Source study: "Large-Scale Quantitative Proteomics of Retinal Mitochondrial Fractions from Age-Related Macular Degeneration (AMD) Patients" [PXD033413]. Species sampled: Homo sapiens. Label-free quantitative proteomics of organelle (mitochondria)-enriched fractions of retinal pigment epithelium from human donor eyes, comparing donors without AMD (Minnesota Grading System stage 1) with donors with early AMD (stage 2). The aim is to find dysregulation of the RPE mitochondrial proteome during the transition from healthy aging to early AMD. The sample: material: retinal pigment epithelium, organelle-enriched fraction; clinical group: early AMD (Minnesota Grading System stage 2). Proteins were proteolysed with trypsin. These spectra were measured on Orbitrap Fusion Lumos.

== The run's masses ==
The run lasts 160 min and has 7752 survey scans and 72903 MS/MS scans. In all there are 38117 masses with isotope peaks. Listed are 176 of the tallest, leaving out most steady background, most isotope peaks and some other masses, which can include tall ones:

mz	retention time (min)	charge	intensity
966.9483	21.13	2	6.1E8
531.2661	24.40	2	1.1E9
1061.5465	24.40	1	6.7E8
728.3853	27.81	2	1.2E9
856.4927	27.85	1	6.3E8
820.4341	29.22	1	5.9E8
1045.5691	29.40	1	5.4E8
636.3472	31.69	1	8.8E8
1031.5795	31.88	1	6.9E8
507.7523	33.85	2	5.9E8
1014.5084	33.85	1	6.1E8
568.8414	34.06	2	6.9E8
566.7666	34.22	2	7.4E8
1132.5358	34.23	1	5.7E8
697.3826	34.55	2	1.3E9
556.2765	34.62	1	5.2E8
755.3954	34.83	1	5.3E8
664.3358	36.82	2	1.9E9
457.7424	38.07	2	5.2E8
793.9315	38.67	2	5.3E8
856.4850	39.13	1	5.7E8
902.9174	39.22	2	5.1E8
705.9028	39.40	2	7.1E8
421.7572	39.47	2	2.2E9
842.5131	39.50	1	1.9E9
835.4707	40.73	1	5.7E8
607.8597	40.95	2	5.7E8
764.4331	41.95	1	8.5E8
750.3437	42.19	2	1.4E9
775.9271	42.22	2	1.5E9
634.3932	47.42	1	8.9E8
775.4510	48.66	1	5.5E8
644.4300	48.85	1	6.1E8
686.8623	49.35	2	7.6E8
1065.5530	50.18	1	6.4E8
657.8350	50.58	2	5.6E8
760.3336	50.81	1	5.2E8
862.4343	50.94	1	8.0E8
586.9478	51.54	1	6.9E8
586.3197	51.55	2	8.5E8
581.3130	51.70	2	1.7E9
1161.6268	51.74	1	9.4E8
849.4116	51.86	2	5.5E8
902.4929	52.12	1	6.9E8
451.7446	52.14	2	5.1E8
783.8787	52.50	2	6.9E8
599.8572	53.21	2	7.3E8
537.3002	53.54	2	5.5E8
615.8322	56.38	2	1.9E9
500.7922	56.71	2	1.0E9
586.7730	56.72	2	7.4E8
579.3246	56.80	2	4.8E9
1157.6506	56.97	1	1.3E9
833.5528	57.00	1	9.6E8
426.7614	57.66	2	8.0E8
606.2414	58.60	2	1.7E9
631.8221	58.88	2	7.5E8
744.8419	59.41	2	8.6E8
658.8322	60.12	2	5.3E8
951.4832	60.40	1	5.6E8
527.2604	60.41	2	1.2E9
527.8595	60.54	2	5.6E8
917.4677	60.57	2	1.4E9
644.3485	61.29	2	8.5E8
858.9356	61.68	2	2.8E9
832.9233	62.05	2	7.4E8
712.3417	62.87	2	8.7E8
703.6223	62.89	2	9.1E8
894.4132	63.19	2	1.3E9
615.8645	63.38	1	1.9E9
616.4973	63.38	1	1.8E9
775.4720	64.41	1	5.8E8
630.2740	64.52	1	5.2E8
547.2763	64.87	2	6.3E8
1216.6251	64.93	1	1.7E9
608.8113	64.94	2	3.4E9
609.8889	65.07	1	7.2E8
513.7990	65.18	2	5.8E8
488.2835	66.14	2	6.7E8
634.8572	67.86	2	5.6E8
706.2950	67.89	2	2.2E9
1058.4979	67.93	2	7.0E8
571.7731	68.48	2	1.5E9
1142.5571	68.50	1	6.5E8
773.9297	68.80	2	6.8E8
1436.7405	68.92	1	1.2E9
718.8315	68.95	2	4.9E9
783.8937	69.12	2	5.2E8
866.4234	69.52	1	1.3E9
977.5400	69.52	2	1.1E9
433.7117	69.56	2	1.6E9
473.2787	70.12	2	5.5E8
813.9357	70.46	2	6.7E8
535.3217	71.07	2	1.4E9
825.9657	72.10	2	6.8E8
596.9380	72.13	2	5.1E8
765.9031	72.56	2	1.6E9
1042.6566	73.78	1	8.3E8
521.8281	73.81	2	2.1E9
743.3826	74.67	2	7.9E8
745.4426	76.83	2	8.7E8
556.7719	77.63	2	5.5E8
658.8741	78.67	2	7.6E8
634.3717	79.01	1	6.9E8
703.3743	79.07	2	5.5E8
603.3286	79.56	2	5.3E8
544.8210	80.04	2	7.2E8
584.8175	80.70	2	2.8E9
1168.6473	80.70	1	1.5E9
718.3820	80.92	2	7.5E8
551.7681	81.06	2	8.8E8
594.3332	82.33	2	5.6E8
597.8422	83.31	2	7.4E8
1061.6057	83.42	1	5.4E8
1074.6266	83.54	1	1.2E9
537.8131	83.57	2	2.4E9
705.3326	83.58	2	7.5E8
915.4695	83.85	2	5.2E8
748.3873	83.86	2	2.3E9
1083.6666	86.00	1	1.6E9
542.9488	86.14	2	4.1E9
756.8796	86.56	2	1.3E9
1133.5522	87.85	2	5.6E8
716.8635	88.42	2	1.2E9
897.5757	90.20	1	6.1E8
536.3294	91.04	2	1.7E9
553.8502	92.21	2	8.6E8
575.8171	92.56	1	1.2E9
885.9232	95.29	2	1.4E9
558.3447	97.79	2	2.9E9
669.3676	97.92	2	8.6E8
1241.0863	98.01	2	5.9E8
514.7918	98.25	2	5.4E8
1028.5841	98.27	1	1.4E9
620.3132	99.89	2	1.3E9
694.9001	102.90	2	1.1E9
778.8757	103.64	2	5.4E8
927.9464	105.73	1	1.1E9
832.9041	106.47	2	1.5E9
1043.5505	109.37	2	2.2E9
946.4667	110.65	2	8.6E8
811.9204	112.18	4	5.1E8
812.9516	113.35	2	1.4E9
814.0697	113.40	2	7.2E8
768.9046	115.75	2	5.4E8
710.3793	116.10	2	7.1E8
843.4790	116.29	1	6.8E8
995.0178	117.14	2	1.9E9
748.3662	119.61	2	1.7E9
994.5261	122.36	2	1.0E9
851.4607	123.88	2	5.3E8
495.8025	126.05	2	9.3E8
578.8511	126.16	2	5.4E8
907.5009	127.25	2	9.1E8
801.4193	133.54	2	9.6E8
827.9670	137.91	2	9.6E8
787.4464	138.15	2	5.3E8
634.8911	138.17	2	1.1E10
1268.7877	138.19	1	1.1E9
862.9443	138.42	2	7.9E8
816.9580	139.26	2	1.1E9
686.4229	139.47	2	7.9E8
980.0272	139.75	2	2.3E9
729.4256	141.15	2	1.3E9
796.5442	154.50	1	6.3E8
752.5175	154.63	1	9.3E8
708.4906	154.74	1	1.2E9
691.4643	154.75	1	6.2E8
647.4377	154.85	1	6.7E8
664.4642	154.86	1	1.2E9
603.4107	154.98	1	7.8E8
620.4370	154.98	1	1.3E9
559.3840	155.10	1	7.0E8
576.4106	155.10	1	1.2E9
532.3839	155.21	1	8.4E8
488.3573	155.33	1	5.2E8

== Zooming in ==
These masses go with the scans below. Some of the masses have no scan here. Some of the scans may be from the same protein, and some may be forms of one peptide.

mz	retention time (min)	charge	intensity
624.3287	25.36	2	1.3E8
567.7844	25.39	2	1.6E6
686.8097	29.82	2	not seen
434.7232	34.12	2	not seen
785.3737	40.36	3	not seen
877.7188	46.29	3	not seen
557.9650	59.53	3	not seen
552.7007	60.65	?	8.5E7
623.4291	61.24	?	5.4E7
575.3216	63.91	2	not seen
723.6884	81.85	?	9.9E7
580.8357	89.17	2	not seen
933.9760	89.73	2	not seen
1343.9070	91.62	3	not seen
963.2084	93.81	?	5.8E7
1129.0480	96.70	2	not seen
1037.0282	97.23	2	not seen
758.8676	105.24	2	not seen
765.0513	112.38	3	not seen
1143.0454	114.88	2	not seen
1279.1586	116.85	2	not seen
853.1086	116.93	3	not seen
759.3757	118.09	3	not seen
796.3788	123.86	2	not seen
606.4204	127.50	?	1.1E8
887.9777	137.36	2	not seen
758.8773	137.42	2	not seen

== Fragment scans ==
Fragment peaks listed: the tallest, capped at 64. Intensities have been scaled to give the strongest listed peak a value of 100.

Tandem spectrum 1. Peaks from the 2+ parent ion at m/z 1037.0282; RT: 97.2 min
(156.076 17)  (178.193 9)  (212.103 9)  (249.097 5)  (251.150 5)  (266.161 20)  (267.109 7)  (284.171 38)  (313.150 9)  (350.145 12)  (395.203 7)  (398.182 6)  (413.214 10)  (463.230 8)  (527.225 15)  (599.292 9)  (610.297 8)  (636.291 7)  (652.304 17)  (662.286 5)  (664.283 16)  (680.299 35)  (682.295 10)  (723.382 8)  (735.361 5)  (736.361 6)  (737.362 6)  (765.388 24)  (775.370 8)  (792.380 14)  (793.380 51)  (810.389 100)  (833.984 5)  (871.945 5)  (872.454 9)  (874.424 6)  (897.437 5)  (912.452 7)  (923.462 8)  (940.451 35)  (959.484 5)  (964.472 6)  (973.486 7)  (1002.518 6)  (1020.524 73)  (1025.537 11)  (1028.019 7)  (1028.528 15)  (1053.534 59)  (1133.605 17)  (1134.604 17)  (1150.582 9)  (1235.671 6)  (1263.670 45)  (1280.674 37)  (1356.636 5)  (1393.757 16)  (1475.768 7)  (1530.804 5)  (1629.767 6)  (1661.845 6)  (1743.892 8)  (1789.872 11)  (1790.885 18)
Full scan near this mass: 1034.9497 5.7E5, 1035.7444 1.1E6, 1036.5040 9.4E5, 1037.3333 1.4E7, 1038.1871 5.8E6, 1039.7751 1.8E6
Peak assignments: none
Possible peptides: no confident match

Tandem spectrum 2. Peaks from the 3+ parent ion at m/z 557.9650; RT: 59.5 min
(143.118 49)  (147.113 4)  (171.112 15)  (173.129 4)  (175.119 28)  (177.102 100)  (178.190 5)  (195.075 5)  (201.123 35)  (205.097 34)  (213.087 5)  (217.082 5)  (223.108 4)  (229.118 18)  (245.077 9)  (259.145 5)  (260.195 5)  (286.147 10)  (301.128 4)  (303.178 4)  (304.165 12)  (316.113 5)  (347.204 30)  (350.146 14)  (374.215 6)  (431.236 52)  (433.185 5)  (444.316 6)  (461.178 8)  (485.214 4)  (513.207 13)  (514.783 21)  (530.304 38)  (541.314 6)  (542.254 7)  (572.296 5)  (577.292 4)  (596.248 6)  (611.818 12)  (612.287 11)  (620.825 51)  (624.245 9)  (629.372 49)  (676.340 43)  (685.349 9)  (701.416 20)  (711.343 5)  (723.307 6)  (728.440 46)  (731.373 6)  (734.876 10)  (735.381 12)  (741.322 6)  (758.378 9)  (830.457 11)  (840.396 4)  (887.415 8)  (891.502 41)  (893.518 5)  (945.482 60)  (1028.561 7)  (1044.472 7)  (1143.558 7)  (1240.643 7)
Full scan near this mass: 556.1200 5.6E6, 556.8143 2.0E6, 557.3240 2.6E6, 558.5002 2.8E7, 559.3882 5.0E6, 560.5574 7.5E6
Peak assignments: none
Possible peptides: unassigned
Part of the spectrum fits: GFVEPDHYVVVGAQR, charge 3, m/z 558.28; its peaks: 175.12 (y1); 205.10 (b2); 303.18 (y2); 304.17 (b3); 374.22 (y3); 431.24 (y4); 530.30 (y5); 629.37 (y6); 728.44 (y7); 891.50 (y8); 1028.56 (y9); 1044.47 (b9); 1240.64 (y11)

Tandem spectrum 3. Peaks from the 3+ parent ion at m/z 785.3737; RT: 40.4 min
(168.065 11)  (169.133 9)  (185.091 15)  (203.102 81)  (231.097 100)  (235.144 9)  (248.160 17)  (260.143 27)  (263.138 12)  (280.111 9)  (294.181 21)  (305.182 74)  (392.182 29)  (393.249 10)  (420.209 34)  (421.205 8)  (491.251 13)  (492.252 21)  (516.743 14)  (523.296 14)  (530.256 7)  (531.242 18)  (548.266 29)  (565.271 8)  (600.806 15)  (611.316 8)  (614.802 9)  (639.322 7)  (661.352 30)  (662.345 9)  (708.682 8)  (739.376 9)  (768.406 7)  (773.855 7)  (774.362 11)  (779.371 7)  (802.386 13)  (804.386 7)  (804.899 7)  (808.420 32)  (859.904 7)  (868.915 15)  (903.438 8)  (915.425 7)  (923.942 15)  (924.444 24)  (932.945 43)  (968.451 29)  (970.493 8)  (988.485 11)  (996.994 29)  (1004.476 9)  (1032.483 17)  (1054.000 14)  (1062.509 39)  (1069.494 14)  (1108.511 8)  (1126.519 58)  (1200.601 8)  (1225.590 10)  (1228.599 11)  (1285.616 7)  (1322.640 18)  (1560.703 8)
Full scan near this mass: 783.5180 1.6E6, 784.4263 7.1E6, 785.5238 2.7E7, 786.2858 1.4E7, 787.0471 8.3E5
Peak assignments: 248.16 (y2 +TK); 305.18 (y3 +G); 420.21 (y4 +D); 548.27 (y5 +Q); 661.35 (y6 +L); 808.42 (y7 +F); 968.45 (y8 +C[Carbamidomethyl]); 1069.49 (y9 +T); 1126.52 (y10 +G); 1225.59 (y11 +V); 1322.64 (y12 +P); 804.39 (y14++ +RE); 868.92 (y15++ +E); 932.95 (y16++ +Q); 996.99 (y17++ +K); 1062.51 (y18++ +M); 708.68 (y18+++); 231.10 (b2 +TE); 903.44 (b7); 1032.48 (b8 +E); 516.74 (b8++); 565.27 (b9++ +P); 1228.60 (b10 +V); 614.80 (b10++); 1285.62 (b11 +G); 773.86 (b13++ +TC[Carbamidomethyl]); 530.26 (y5-H2O); 531.24 (y5-NH3); 1108.51 (y10-H2O); 859.90 (y15-H2O++); 923.94 (y16-H2O++); 924.44 (y16-NH3++); 988.49 (y17-NH3++); 203.10 (a2); 1004.48 (a8); 1200.60 (a10); 779.37 (precursor-H2O+++); 260.14 (MK internal); 774.36 (b13++ isotope)
Possible peptides:
#1 TEMKQEREPVGTC[Carbamidomethyl]FLQDGTK (confidence 99%)
Protein: Integrin alpha-V (ITGAV, P06756)

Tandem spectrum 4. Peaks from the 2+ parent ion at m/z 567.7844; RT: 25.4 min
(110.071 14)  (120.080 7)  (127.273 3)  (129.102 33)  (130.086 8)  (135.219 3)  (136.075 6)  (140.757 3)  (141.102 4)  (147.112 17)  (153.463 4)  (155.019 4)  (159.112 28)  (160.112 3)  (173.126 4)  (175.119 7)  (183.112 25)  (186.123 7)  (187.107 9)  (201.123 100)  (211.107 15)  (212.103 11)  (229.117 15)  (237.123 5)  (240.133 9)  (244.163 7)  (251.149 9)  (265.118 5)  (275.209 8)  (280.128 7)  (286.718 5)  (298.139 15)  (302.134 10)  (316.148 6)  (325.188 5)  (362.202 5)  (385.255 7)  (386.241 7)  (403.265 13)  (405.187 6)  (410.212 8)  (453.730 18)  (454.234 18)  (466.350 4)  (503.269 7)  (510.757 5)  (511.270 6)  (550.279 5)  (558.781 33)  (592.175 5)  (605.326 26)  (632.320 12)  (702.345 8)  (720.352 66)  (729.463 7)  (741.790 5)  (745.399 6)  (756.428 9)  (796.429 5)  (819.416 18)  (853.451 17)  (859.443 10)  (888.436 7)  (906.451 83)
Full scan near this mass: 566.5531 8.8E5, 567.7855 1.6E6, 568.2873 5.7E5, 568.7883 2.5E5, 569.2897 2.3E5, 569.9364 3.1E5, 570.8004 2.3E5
Peak assignments: 147.11 (y1 +K); 275.21 (y2 +K); 403.27 (y3 +Q); 605.33 (y5 +SD); 720.35 (y6 +D); 819.42 (y7 +V); 410.21 (y7++); 906.45 (y8 +S); 453.73 (y8++); 503.27 (y9++ +V); 229.12 (b2 +EV); 316.15 (b3 +S); 129.10 (y1-H2O); 130.09 (y1-NH3); 385.26 (y3-H2O); 386.24 (y3-NH3); 702.35 (y6-H2O); 888.44 (y8-H2O); 211.11 (b2-H2O); 298.14 (b3-H2O); 201.12 (a2); 558.78 (precursor-H2O++); 159.11 (VS-CO internal); 187.11 (VS internal); 302.13 (SVD internal); 454.23 (y8++ isotope)
Possible peptides:
#1 EVSVDSDQKK (confidence 99%)
Protein: Integrin alpha-V (ITGAV, P06756)

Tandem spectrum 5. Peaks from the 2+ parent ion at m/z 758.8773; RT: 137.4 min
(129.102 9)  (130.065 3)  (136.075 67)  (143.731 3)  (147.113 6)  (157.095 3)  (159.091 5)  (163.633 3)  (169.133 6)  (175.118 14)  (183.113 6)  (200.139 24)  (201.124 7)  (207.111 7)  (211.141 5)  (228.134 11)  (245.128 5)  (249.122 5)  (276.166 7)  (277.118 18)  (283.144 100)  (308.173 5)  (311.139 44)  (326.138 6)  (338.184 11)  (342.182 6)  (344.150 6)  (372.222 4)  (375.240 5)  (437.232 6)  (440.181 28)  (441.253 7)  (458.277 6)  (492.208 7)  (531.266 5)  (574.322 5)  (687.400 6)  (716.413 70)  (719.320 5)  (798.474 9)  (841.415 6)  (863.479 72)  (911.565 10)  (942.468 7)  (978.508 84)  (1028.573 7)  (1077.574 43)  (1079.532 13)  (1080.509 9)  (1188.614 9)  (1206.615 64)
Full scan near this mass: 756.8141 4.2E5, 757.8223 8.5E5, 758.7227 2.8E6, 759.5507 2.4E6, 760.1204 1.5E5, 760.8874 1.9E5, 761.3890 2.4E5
Peak assignments: 175.12 (y1 +R); 276.17 (y2 +T); 716.41 (y6); 863.48 (y7 +F); 978.51 (y8 +D); 1077.57 (y9 +V); 1206.62 (y10 +E); 311.14 (b2 +YF); 440.18 (b3 +E); 1188.61 (y10-H2O); 283.14 (a2); 183.11 (VT-H2O internal); 201.12 (VT internal); 245.13 (FP internal); 249.12 (FE-CO internal); 277.12 (FE internal); 342.18 (PMI internal); 441.25 (PMIV internal); 136.08 (Y immonium)
Possible peptides:
#1 YFEVDFPMIVTR (confidence 99%)
Protein: Leucine carboxyl methyltransferase 1 (LCMT1, Q9UIC8)

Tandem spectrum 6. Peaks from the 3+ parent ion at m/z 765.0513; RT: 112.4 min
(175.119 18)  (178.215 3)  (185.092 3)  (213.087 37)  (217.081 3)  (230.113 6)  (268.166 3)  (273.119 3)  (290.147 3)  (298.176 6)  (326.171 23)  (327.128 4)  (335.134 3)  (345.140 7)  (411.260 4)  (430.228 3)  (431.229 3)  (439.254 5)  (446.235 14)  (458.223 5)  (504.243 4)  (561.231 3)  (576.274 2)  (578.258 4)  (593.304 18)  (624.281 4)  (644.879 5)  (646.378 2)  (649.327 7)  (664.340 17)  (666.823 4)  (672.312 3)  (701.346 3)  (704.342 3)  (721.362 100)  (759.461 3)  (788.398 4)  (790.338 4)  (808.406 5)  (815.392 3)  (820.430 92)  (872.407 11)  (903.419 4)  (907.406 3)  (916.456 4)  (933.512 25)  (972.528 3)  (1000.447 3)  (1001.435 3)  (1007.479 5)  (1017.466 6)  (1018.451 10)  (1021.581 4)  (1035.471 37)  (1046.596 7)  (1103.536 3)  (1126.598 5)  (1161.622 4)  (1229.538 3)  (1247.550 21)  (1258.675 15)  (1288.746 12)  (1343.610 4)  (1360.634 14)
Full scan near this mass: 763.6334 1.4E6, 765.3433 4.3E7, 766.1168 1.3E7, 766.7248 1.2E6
Peak assignments: 175.12 (y1 +R); 290.15 (y2 +D); 446.24 (y4 +GV); 593.30 (y5 +F); 664.34 (y6 +A); 721.36 (y7 +G); 820.43 (y8 +V); 933.51 (y9 +I); 1046.60 (y10 +L); 1161.62 (y11 +D); 1258.68 (y12 +P); 230.11 (b3 +GAT); 345.14 (b4 +D); 458.22 (b5 +I); 701.35 (b7 +DK); 815.39 (b8 +N); 872.41 (b9 +G); 1035.47 (b10 +Y); 1247.55 (b12 +PD); 624.28 (b12++); 1360.63 (b13 +L); 273.12 (y2-NH3); 576.27 (y5-NH3); 788.40 (y15-NH3++); 327.13 (b4-H2O); 1017.47 (b10-H2O); 1018.45 (b10-NH3); 1229.54 (b12-H2O); 1343.61 (b13-NH3); 672.31 (b13-NH3++); 430.23 (a5); 1007.48 (a10); 185.09 (PD-CO internal); 213.09 (PD internal); 217.08 (TD internal); 326.17 (PDL internal); 335.13 (NGY internal); 439.25 (PDLI internal)
Possible peptides:
#1 GATDIDKNGYPDLIVGAFGVDR (confidence 99%)
Protein: Integrin alpha-V (ITGAV, P06756)

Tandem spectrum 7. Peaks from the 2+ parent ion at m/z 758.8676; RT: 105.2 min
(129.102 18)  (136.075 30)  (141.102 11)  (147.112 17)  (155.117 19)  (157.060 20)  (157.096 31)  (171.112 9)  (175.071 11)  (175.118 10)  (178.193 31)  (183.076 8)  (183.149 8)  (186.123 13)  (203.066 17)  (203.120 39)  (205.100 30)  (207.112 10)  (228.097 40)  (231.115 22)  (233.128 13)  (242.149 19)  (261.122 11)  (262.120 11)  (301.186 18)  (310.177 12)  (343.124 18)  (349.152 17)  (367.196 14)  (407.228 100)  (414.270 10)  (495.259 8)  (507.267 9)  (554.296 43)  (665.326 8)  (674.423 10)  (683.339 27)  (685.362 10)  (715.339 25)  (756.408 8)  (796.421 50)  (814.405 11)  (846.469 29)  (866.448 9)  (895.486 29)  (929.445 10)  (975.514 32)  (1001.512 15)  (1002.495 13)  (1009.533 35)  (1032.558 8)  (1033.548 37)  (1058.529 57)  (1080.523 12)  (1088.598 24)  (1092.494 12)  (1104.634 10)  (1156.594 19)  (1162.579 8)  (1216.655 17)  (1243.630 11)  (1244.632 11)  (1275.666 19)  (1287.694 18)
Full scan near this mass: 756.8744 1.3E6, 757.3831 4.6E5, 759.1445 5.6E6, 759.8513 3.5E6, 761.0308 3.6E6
Peak assignments: 147.11 (y1 +K); 310.18 (y2 +Y); 407.23 (y3 +P); 554.30 (y4 +F); 683.34 (y5 +E); 796.42 (y6 +I); 895.49 (y7 +V); 1009.53 (y8 +N); 1156.59 (y9 +F); 175.07 (b2 +SS); 129.10 (y1-H2O); 665.33 (y5-H2O); 157.06 (b2-H2O); 228.10 (b3-H2O); 343.12 (b4-H2O); 1092.49 (b10-H2O); 136.08 (Y immonium)
Possible peptides:
#1 SSAS[Formyl]FNVIEFPYK (confidence 80%)
#2 anything else (confidence 20%)
Protein: Integrin alpha-V (ITGAV, P06756), if the peptide is right

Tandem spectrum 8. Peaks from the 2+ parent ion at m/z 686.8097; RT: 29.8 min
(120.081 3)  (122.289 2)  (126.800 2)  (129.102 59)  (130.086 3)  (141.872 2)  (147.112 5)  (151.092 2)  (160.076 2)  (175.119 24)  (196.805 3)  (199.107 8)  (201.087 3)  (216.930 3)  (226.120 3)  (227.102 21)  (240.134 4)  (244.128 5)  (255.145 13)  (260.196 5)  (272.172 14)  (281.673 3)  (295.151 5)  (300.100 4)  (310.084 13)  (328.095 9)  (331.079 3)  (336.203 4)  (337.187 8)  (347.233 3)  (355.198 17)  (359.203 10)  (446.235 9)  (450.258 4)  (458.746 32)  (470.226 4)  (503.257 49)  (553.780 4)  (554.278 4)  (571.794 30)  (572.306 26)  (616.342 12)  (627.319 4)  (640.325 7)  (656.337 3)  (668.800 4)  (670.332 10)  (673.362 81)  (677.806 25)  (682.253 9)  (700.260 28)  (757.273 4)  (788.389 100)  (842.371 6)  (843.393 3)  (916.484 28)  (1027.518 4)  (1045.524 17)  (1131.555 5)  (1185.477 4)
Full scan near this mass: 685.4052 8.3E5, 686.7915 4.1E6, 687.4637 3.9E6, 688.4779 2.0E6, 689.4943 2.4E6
Peak assignments: 175.12 (y1 +R); 272.17 (y2 +P); 359.20 (y3 +S); 446.24 (y4 +S); 503.26 (y5 +G); 616.34 (y6 +L); 673.36 (y7 +G); 337.19 (y7++); 788.39 (y8 +D); 916.48 (y9 +K); 458.75 (y9++); 1045.52 (y10 +E); 571.79 (y11++ +P); 328.10 (b3 +C[Pyro-carbamidomethyl]SP); 700.26 (b6 +EKD); 255.15 (y2-NH3); 656.34 (y7-NH3); 1027.52 (y10-H2O); 310.08 (b3-H2O); 682.25 (b6-H2O); 300.10 (a3); 677.81 (precursor-H2O++); 199.11 (PE-CO internal); 227.10 (PE internal); 244.13 (KD internal); 355.20 (PEK internal); 470.23 (PEKD internal); 640.33 (PEKDGL internal)
Possible peptides:
#1 C[Pyro-carbamidomethyl]SPEKDGLGSSPR (confidence 75%)
#2 anything else (confidence 25%)
Protein: Cationic amino acid transporter 2 (SLC7A2, P52569), if the peptide is right

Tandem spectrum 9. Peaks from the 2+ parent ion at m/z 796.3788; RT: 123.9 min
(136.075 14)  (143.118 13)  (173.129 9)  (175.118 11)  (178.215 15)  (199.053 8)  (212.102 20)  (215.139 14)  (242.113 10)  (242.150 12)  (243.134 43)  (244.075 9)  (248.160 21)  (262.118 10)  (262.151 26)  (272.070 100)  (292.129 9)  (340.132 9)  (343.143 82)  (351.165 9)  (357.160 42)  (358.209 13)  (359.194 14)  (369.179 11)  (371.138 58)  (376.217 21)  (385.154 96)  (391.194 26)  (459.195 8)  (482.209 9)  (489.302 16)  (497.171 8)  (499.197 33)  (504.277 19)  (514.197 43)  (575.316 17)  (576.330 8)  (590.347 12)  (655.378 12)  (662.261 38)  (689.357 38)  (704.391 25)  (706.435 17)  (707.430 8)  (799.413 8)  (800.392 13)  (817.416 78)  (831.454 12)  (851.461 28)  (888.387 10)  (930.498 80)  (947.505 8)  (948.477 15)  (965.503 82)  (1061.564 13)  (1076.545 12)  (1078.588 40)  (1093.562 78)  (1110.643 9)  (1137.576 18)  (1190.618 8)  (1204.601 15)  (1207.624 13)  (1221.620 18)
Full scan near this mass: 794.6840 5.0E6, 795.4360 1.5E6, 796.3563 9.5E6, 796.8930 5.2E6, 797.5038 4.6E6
Peak assignments: none
Possible peptides: no reliable match

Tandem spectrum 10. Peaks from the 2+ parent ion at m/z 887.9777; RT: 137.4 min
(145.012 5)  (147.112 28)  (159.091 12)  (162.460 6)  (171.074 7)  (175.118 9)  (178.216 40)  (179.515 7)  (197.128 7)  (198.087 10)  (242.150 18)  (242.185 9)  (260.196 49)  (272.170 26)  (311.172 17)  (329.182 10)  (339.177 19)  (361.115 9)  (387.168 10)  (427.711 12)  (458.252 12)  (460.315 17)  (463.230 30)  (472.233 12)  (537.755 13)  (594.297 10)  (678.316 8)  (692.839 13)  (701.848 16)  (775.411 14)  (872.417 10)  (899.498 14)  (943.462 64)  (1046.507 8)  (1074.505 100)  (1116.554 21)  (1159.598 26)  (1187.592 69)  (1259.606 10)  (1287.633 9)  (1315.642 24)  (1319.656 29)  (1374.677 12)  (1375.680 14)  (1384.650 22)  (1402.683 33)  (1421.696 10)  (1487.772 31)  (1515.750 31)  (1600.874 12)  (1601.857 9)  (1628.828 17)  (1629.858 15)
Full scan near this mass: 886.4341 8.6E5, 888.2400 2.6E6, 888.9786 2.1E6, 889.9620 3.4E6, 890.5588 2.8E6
Peak assignments: 147.11 (y1 +K); 260.20 (y2 +L); 460.32 (y4 +SL); 339.18 (b3 +[Gln->pyro-Glu]-QAR); 872.42 (b8); 943.46 (b9 +A); 472.23 (b9++); 1074.51 (b10 +M); 537.76 (b10++); 1187.59 (b11 +L); 594.30 (b11++); 1315.64 (b12 +Q); 1402.68 (b13 +S); 701.85 (b13++); 1515.75 (b14 +L); 1628.83 (b15 +L); 242.19 (y2-H2O); 427.71 (b8-H2O++); 463.23 (b9-H2O++); 1384.65 (b13-H2O); 692.84 (b13-H2O++); 1046.51 (a10); 1159.60 (a11); 1374.68 (a13); 1487.77 (a14); 242.15 (LQ internal); 311.17 (LQS-H2O internal); 329.18 (LQS internal); 1375.68 (a13 isotope)
Possible peptides:
#1 [Gln->pyro-Glu]-QARPTYATAMLQSLLK (confidence 99%)
Protein: Unconventional myosin-VI (MYO6, Q9UM54)

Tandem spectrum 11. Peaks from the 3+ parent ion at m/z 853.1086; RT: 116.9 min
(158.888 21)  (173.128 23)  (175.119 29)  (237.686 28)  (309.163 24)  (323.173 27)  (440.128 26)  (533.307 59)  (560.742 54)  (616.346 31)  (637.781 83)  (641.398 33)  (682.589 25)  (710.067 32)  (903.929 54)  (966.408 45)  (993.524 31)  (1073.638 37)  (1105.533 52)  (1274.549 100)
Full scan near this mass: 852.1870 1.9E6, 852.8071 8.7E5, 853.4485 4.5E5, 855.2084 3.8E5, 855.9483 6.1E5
Peak assignments: 175.12 (y1 +R); 966.41 (y10); 560.74 (y12++ +PG); 1274.55 (y14 +PG); 637.78 (y14++); 903.93 (y20++); 1073.64 (b12); 323.17 (PPGA internal); 533.31 (PLPPGA internal)
Possible peptides:
#1 LGLLGSPLPPGAPLPGPGSGSGSAC[Carbamidomethyl]GQR (confidence 60%)
#2 anything else (confidence 40%)
Protein: Potassium voltage-gated channel subfamily KQT member 4 (KCNQ4, P56696), if the peptide is right

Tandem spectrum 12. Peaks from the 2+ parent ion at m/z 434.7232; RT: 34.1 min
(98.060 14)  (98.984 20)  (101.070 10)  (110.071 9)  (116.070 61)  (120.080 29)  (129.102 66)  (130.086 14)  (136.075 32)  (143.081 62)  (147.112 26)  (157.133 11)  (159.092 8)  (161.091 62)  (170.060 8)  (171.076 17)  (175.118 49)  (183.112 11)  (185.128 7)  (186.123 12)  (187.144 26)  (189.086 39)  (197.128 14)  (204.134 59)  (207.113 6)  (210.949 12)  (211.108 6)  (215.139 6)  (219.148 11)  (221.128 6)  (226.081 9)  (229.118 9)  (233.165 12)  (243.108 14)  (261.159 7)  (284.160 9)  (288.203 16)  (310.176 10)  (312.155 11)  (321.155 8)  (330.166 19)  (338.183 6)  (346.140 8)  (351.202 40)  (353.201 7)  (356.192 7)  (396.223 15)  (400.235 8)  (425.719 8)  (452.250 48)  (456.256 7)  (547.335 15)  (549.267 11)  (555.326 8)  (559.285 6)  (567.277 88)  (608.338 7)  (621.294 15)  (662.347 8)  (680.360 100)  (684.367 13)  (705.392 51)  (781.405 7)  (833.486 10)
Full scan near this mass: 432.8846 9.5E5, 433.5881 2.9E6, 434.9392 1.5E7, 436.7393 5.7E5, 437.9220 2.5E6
Peak assignments: 147.11 (y1 +K); 204.13 (y2 +G); 351.20 (y3 +F); 452.25 (y4 +T); 567.28 (y5 +D); 680.36 (y6 +L); 781.41 (y7 +T); 189.09 (b2 +ST); 129.10 (y1-H2O); 130.09 (y1-NH3); 186.12 (y2-H2O); 549.27 (y5-H2O); 662.35 (y6-H2O); 171.08 (b2-H2O); 284.16 (b3-H2O); 161.09 (a2); 425.72 (precursor-H2O++); 187.14 (TL-CO internal); 197.13 (TL-H2O internal); 215.14 (TL internal); 229.12 (LD internal); 312.16 (TLD-H2O internal); 330.17 (TLD internal); 120.08 (F immonium)
Possible peptides:
#1 STLDTFGK (confidence 99%)
Protein: Peroxisomal trans-2-enoyl-CoA reductase (PECR, Q9BY49)

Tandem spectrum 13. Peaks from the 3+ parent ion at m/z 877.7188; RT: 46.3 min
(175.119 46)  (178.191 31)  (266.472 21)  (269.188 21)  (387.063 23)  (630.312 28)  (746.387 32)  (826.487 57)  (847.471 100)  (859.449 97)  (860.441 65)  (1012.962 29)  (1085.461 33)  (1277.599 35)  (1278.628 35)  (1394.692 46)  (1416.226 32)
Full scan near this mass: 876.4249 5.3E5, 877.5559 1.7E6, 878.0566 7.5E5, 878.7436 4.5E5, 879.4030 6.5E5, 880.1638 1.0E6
Peak assignments: none
Possible peptides: no confident match

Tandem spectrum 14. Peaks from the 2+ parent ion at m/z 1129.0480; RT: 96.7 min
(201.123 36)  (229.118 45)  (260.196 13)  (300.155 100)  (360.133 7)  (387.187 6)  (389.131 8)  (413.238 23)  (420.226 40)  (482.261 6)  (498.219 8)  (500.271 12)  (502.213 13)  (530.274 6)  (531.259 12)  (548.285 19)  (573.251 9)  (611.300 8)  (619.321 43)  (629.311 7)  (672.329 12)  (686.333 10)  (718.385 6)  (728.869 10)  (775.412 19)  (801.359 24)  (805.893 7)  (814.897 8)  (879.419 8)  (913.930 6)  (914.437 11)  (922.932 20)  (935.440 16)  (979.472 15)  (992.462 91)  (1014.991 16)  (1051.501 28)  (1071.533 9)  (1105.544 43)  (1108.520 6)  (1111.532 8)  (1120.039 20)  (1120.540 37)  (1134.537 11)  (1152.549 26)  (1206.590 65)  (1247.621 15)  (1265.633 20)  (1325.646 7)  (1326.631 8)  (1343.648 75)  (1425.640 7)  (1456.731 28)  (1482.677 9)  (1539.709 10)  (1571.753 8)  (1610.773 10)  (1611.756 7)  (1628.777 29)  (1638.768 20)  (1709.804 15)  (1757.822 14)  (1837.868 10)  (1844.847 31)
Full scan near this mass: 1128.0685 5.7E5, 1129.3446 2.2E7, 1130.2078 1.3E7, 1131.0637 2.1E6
Peak assignments: 260.20 (y2 +LK); 420.23 (y3 +C[Carbamidomethyl]); 548.29 (y4 +Q); 619.32 (y5 +A); 718.39 (y6 +V); 775.41 (y7 +G); 935.44 (y8 +C[Carbamidomethyl]); 992.46 (y9 +G); 1105.54 (y10 +L); 1206.59 (y11 +T); 1343.65 (y12 +H); 672.33 (y12++); 1456.73 (y13 +I); 728.87 (y13++); 1571.75 (y14 +D); 1628.78 (y15 +G); 814.90 (y15++); 1757.82 (y16 +E); 879.42 (y16++); 1844.85 (y17 +S); 922.93 (y17++); 979.47 (y18++ +L); 1014.99 (y19++ +A); 1071.53 (y20++ +L); 229.12 (b2 +DL); 300.16 (b3 +A); 413.24 (b4 +L); 500.27 (b5 +S); 629.31 (b6 +E); 686.33 (b7 +G); 801.36 (b8 +D); 914.44 (b9 +I); 1051.50 (b10 +H); 1152.55 (b11 +T); 1265.63 (b12 +L); 1482.68 (b14 +GC[Carbamidomethyl]); 1539.71 (b15 +G); 1638.77 (b16 +V); 1709.80 (b17 +A); 1837.87 (b18 +Q); 530.27 (y4-H2O); 531.26 (y4-NH3); 1325.65 (y12-H2O); 1326.63 (y12-NH3); 1610.77 (y15-H2O); 1611.76 (y15-NH3); 805.89 (y15-H2O++); 913.93 (y17-H2O++); 482.26 (b5-H2O); 611.30 (b6-H2O); 1134.54 (b11-H2O); 1247.62 (b12-H2O); 201.12 (a2); 1120.04 (precursor-H2O++); 1120.54 (precursor-NH3++); 360.13 (AQC[Carbamidomethyl] internal); 387.19 (LSEG internal); 389.13 (SEGD internal)
Possible peptides:
#1 DLALSEGDIHTLGC[Carbamidomethyl]GVAQC[Carbamidomethyl]LK (confidence 99%)
Protein: Integrin alpha-V (ITGAV, P06756)

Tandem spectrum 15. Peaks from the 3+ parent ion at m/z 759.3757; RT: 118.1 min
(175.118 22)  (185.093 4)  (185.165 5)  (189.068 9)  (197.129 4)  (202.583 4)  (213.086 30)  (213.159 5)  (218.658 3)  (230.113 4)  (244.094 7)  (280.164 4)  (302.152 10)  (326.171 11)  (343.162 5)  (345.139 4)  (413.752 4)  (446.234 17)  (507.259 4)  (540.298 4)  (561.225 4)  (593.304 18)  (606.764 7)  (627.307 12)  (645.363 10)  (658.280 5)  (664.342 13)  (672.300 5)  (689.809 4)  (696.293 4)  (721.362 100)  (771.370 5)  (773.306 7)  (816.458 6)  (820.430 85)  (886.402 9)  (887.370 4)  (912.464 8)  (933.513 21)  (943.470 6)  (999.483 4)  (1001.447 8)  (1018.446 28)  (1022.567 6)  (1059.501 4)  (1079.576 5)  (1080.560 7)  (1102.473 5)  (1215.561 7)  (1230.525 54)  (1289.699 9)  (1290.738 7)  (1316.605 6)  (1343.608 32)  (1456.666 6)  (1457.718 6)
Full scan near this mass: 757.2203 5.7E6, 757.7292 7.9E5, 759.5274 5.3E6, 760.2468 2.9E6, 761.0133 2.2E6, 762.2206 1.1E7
Relative to scan 6, this peptide measures about 17.03 Da lighter. The peaks in common include that scan's b4, y1, y4, y5, y6, y7, y8 and y9. Moved by the same mass: scan 6's b10 to 1018.45, b12 to 1230.53, b13 to 1343.61.
Peak assignments: 175.12 (y1 +R); 446.23 (y4 +GVD); 593.30 (y5 +F); 664.34 (y6 +A); 721.36 (y7 +G); 820.43 (y8 +V); 933.51 (y9 +I); 230.11 (b3 +GAT); 345.14 (b4 +D); 1018.45 (b10); 1230.53 (b12 +PD); 1343.61 (b13 +L); 606.76 (b12-H2O++); 185.09 (PD-CO internal); 185.17 (IV-CO internal); 213.09 (PD internal); 213.16 (IV internal); 326.17 (PDL internal)
Possible peptides:
#1 GATDIDKN[Ammonia-loss]GYPDLIVGAFGVDR (confidence 70%)
#2 anything else (confidence 30%)
Protein: Integrin alpha-V (ITGAV, P06756), if the peptide is right

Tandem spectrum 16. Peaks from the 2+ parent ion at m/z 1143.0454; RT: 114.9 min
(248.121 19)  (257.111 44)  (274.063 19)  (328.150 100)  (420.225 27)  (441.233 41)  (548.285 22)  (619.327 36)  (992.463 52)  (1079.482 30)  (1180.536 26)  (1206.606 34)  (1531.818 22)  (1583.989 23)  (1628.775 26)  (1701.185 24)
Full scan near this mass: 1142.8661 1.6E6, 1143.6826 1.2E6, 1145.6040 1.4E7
Compared with scan 14, the neutral mass is about 27.99 Da heavier. Recurring here: scan 14's y3, y4, y5, y9, y11 and y15. Moved by the same mass: scan 14's b2 to 257.11, b3 to 328.15, b4 to 441.23, b10 to 1079.48, b11 to 1180.54.
Peak assignments: 420.23 (y3 +C[Carbamidomethyl]LK); 548.29 (y4 +Q); 619.33 (y5 +A); 992.46 (y9); 1206.61 (y11 +TL); 1628.78 (y15); 257.11 (b2 +[Formyl]-DL); 328.15 (b3 +A); 441.23 (b4 +L); 1079.48 (b10); 1180.54 (b11 +T)
Possible peptides:
#1 [Formyl]-DLALSEGDIHTLGC[Carbamidomethyl]GVAQC[Carbamidomethyl]LK (confidence 85%)
#2 anything else (confidence 15%)
Protein: Integrin alpha-V (ITGAV, P06756)

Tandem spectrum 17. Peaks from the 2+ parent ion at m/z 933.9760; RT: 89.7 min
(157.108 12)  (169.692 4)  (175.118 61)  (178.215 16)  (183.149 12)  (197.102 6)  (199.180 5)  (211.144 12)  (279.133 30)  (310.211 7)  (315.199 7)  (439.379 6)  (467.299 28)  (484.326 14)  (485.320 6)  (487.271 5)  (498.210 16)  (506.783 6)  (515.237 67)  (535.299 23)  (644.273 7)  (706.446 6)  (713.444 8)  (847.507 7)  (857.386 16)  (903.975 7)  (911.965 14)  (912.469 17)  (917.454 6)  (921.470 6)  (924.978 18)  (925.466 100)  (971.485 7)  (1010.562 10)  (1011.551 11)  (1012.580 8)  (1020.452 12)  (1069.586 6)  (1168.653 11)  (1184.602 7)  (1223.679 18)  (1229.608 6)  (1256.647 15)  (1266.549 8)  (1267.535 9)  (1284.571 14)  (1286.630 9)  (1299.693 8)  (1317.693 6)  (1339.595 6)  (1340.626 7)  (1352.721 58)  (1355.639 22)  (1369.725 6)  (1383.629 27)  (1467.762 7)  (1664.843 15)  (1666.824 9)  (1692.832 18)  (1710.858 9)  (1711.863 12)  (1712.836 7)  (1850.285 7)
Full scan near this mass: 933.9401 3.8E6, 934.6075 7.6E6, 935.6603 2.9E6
Peak assignments: 175.12 (y1 +R); 484.33 (y4 +PLV); 847.51 (y7 +YTV); 1010.56 (y8 +Y); 1223.68 (y10 +NV); 1352.72 (y11 +E); 1467.76 (y12 +D); 1710.86 (y14 +GW); 515.24 (b4); 644.27 (b5 +E); 857.39 (b7 +NV); 1020.45 (b8 +Y); 1284.57 (b10 +YT); 1383.63 (b11 +V); 1692.83 (b14 +PLV); 157.11 (y1-H2O); 467.30 (y4-NH3); 197.10 (b2-NH3); 498.21 (b4-NH3); 1266.55 (b10-H2O); 1267.54 (b10-NH3); 1355.64 (a11); 1664.84 (a14); 924.98 (precursor-H2O++); 925.47 (precursor-NH3++); 183.15 (PL-CO internal); 211.14 (PL internal); 310.21 (VPL internal); 1711.86 (y14 isotope)
Possible peptides:
#1 RGWDENVYYTVPLVR (confidence 99%)
Protein: Protein NipSnap homolog 1 (NIPSNAP1, Q9BPW8)

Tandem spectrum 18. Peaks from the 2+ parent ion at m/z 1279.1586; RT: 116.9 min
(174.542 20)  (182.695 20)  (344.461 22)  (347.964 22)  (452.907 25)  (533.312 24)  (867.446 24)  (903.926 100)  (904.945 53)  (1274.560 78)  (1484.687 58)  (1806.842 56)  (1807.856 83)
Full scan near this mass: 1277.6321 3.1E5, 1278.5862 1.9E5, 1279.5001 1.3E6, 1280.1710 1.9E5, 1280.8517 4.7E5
Peak assignments: 1274.56 (y14); 1484.69 (y16 +PL); 1806.84 (y20); 903.93 (y20++); 533.31 (PLPPGA internal); 1807.86 (y20 isotope)
Possible peptides:
#1 LGLLGSPLPPGAPLPGPGSGSGSAC[Carbamidomethyl]GQR (confidence 60%)
#2 anything else (confidence 40%)
Protein: Potassium voltage-gated channel subfamily KQT member 4 (KCNQ4, P56696), if the peptide is right

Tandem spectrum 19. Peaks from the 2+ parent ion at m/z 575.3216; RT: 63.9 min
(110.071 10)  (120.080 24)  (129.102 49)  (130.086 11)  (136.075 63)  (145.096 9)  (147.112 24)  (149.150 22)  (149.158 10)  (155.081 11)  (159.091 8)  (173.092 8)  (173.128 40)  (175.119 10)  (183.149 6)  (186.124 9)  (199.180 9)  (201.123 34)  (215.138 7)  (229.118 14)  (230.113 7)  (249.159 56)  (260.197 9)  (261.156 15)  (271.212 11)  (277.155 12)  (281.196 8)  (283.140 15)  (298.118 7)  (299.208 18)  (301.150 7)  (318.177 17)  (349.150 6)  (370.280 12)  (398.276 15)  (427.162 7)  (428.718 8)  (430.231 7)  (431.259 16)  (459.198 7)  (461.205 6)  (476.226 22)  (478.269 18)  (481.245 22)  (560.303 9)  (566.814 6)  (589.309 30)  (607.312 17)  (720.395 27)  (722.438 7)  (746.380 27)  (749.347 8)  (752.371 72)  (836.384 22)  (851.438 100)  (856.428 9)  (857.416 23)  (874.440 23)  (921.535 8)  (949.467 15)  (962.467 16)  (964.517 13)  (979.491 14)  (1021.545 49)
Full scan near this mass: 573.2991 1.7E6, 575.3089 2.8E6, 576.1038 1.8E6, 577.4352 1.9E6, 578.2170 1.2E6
Peak assignments: 175.12 (y1 +R); 476.23 (y4 +FN[Ammonia-loss]G); 589.31 (y5 +I); 752.37 (y6 +Y); 851.44 (y7 +V); 964.52 (y8 +I); 1021.55 (y9 +G); 186.12 (b2 +KG); 299.21 (b3 +I); 398.28 (b4 +V); 459.20 (y4-NH3); 281.20 (b3-H2O); 271.21 (a3); 370.28 (a4); 566.81 (precursor-NH3++); 120.08 (F immonium); 136.08 (Y immonium)
Possible peptides:
#1 KGIVYIFN[Ammonia-loss]GR (confidence 70%)
#2 anything else (confidence 30%)
Protein: Integrin alpha-V (ITGAV, P06756), if the peptide is right

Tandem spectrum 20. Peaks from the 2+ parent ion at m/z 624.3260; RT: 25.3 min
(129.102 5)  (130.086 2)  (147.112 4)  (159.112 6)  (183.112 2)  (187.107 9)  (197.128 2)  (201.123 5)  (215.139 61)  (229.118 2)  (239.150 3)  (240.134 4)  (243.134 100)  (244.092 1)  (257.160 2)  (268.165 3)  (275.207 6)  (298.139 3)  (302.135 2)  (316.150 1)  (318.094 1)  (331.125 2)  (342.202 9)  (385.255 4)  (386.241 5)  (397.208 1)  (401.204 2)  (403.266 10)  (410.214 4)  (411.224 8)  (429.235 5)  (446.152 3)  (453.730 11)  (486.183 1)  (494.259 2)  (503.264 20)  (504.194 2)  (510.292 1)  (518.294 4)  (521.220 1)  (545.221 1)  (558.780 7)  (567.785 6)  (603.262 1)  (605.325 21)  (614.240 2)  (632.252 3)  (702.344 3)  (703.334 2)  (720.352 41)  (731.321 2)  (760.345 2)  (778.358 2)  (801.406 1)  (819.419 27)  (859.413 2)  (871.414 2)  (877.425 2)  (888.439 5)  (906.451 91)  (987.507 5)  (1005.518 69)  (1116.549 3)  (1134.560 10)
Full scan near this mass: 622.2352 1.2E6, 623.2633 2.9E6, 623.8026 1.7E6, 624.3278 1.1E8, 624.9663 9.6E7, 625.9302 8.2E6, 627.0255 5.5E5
Against scan 4, the neutral mass is about 113.08 Da heavier. The peaks in common include that scan's y3, y5, y6, y7, y7++, y8, y8++ and y9++. Shifted by that mass: that scan's b2 to 342.20 (b3 here), b3 to 429.24 (b4 here).
Peak assignments: 147.11 (y1 +K); 275.21 (y2 +K); 403.27 (y3 +Q); 518.29 (y4 +D); 605.33 (y5 +S); 720.35 (y6 +D); 819.42 (y7 +V); 410.21 (y7++); 906.45 (y8 +S); 453.73 (y8++); 1005.52 (y9 +V); 503.26 (y9++); 1134.56 (y10 +E); 567.79 (y10++); 243.13 (b2 +LE); 342.20 (b3 +V); 429.24 (b4 +S); 129.10 (y1-H2O); 130.09 (y1-NH3); 385.26 (y3-H2O); 386.24 (y3-NH3); 702.34 (y6-H2O); 801.41 (y7-H2O); 401.20 (y7-H2O++); 888.44 (y8-H2O); 987.51 (y9-H2O); 494.26 (y9-H2O++); 1116.55 (y10-H2O); 558.78 (y10-H2O++); 411.22 (b4-H2O); 510.29 (b5-H2O); 215.14 (a2); 159.11 (VS-CO internal); 187.11 (VS internal); 201.12 (EV-CO internal); 229.12 (EV internal); 244.09 (DQ internal); 257.16 (QK internal); 298.14 (EVS-H2O internal); 302.14 (SVD internal); 316.15 (EVS internal); 318.09 (DSD internal); 331.13 (SDQ internal); 446.15 (DSDQ internal)
Possible peptides:
#1 LEVSVDSDQKK (confidence 99%)
Protein: Integrin alpha-V (ITGAV, P06756)

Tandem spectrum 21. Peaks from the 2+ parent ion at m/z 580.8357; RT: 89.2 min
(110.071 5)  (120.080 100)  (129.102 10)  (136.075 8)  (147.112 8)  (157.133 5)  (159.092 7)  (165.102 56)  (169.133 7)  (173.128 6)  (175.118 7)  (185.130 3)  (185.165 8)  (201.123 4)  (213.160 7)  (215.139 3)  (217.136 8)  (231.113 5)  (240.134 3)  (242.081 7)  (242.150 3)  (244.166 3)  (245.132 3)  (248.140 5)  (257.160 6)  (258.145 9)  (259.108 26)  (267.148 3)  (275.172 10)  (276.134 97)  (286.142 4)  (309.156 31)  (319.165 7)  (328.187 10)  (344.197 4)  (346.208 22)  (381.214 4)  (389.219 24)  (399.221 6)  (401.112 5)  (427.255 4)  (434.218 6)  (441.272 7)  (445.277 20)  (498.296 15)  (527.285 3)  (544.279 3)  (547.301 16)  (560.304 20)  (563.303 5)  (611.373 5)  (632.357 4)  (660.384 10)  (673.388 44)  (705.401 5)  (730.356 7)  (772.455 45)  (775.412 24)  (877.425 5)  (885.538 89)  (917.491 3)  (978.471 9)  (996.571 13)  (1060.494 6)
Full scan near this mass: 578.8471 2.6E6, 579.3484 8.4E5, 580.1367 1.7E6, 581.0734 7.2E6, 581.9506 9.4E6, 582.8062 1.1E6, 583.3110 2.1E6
Peak assignments: 147.11 (y1 +K); 275.17 (y2 +Q); 346.21 (y3 +A); 445.28 (y4 +V); 560.30 (y5 +D); 673.39 (y6 +L); 772.46 (y7 +V); 885.54 (y8 +L); 276.13 (b2 +FQ); 389.22 (b3 +L); 129.10 (y1-H2O); 257.16 (y2-H2O); 258.15 (y2-NH3); 498.30 (y9-H2O++); 259.11 (b2-NH3); 248.14 (a2); 185.17 (LV-CO internal); 213.16 (LV internal); 242.15 (QL internal); 286.14 (DVA internal); 328.19 (VLD internal); 399.22 (LDVA internal); 427.26 (VLDV internal); 441.27 (LVLD internal); 120.08 (F immonium)
Possible peptides:
#1 FQLVLDVAQK (confidence 99%)
Protein: GRAM domain-containing protein 4 (GRAMD4, Q6IC98)

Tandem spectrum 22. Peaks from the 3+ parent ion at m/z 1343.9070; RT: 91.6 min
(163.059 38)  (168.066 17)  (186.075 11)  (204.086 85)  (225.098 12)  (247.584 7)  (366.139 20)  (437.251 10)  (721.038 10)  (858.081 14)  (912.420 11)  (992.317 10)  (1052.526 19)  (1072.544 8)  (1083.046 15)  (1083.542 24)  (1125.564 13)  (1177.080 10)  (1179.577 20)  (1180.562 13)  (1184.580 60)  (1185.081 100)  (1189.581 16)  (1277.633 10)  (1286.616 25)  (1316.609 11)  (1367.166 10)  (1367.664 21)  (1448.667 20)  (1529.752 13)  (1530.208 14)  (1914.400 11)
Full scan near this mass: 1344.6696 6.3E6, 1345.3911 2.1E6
Peak assignments: 225.10 (b2 +HS); 437.25 (b4 +VL); 1052.53 (b9); 1189.58 (b10 +H); 168.07 (ox HexNAc-2H2O); 186.08 (ox HexNAc-H2O); 204.09 (ox HexNAc); 366.14 (ox HexHexNAc); 1083.05 (Y0++); 1184.58 (Y1++); 1367.17 (Y3++); 1083.54 (Y0++ isotope); 1185.08 (Y1++ isotope); 1367.66 (Y3++ isotope)
Possible peptides:
#1 HSVLWNAMIHPLC[Carbamidomethyl]N[Glycan:HexNAc2Hex9]MTLK (confidence 90%)
Protein: Sialate O-acetylesterase (SIAE, Q9HAT2)

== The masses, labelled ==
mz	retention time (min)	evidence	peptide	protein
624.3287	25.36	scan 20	LEVSVDSDQKK	ITGAV
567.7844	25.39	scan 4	EVSVDSDQKK	ITGAV
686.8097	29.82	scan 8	C[Pyro-carbamidomethyl]SPEKDGLGSSPR (uncertain)	SLC7A2, if the peptide is right
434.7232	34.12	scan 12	STLDTFGK	PECR
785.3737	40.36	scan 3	TEMKQEREPVGTC[Carbamidomethyl]FLQDGTK	ITGAV
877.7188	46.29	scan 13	unassigned	-
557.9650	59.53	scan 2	unassigned	-
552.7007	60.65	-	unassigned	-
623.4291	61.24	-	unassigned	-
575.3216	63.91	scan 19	KGIVYIFN[Ammonia-loss]GR (uncertain)	ITGAV, if the peptide is right
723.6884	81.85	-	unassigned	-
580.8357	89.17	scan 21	FQLVLDVAQK	GRAMD4
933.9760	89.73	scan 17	RGWDENVYYTVPLVR	NIPSNAP1
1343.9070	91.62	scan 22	HSVLWNAMIHPLC[Carbamidomethyl]N[Glycan:HexNAc2Hex9]MTLK	SIAE
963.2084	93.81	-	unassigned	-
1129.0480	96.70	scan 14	DLALSEGDIHTLGC[Carbamidomethyl]GVAQC[Carbamidomethyl]LK	ITGAV
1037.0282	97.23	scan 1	unassigned	-
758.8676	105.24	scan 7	SSAS[Formyl]FNVIEFPYK (uncertain)	ITGAV, if the peptide is right
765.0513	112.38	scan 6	GATDIDKNGYPDLIVGAFGVDR	ITGAV
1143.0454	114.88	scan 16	[Formyl]-DLALSEGDIHTLGC[Carbamidomethyl]GVAQC[Carbamidomethyl]LK	ITGAV
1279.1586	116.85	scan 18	LGLLGSPLPPGAPLPGPGSGSGSAC[Carbamidomethyl]GQR (uncertain)	KCNQ4, if the peptide is right
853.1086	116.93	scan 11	LGLLGSPLPPGAPLPGPGSGSGSAC[Carbamidomethyl]GQR (uncertain)	KCNQ4, if the peptide is right
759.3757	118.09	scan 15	GATDIDKN[Ammonia-loss]GYPDLIVGAFGVDR (uncertain)	ITGAV, if the peptide is right
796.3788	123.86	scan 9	unassigned	-
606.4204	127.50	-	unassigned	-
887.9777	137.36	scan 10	[Gln->pyro-Glu]-QARPTYATAMLQSLLK	MYO6
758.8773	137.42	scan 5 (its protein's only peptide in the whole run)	YFEVDFPMIVTR	LCMT1 (rests on one peptide)

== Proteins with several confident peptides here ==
- Scans 3, 4, 6, 14, 16 and 20: 5 peptides of Integrin alpha-V (ITGAV, P06756). These scans cover residues 146-165, 440-461, 636-646 and 891-911 of its 1048 residues. Scans 7, 15 and 19 may belong here too.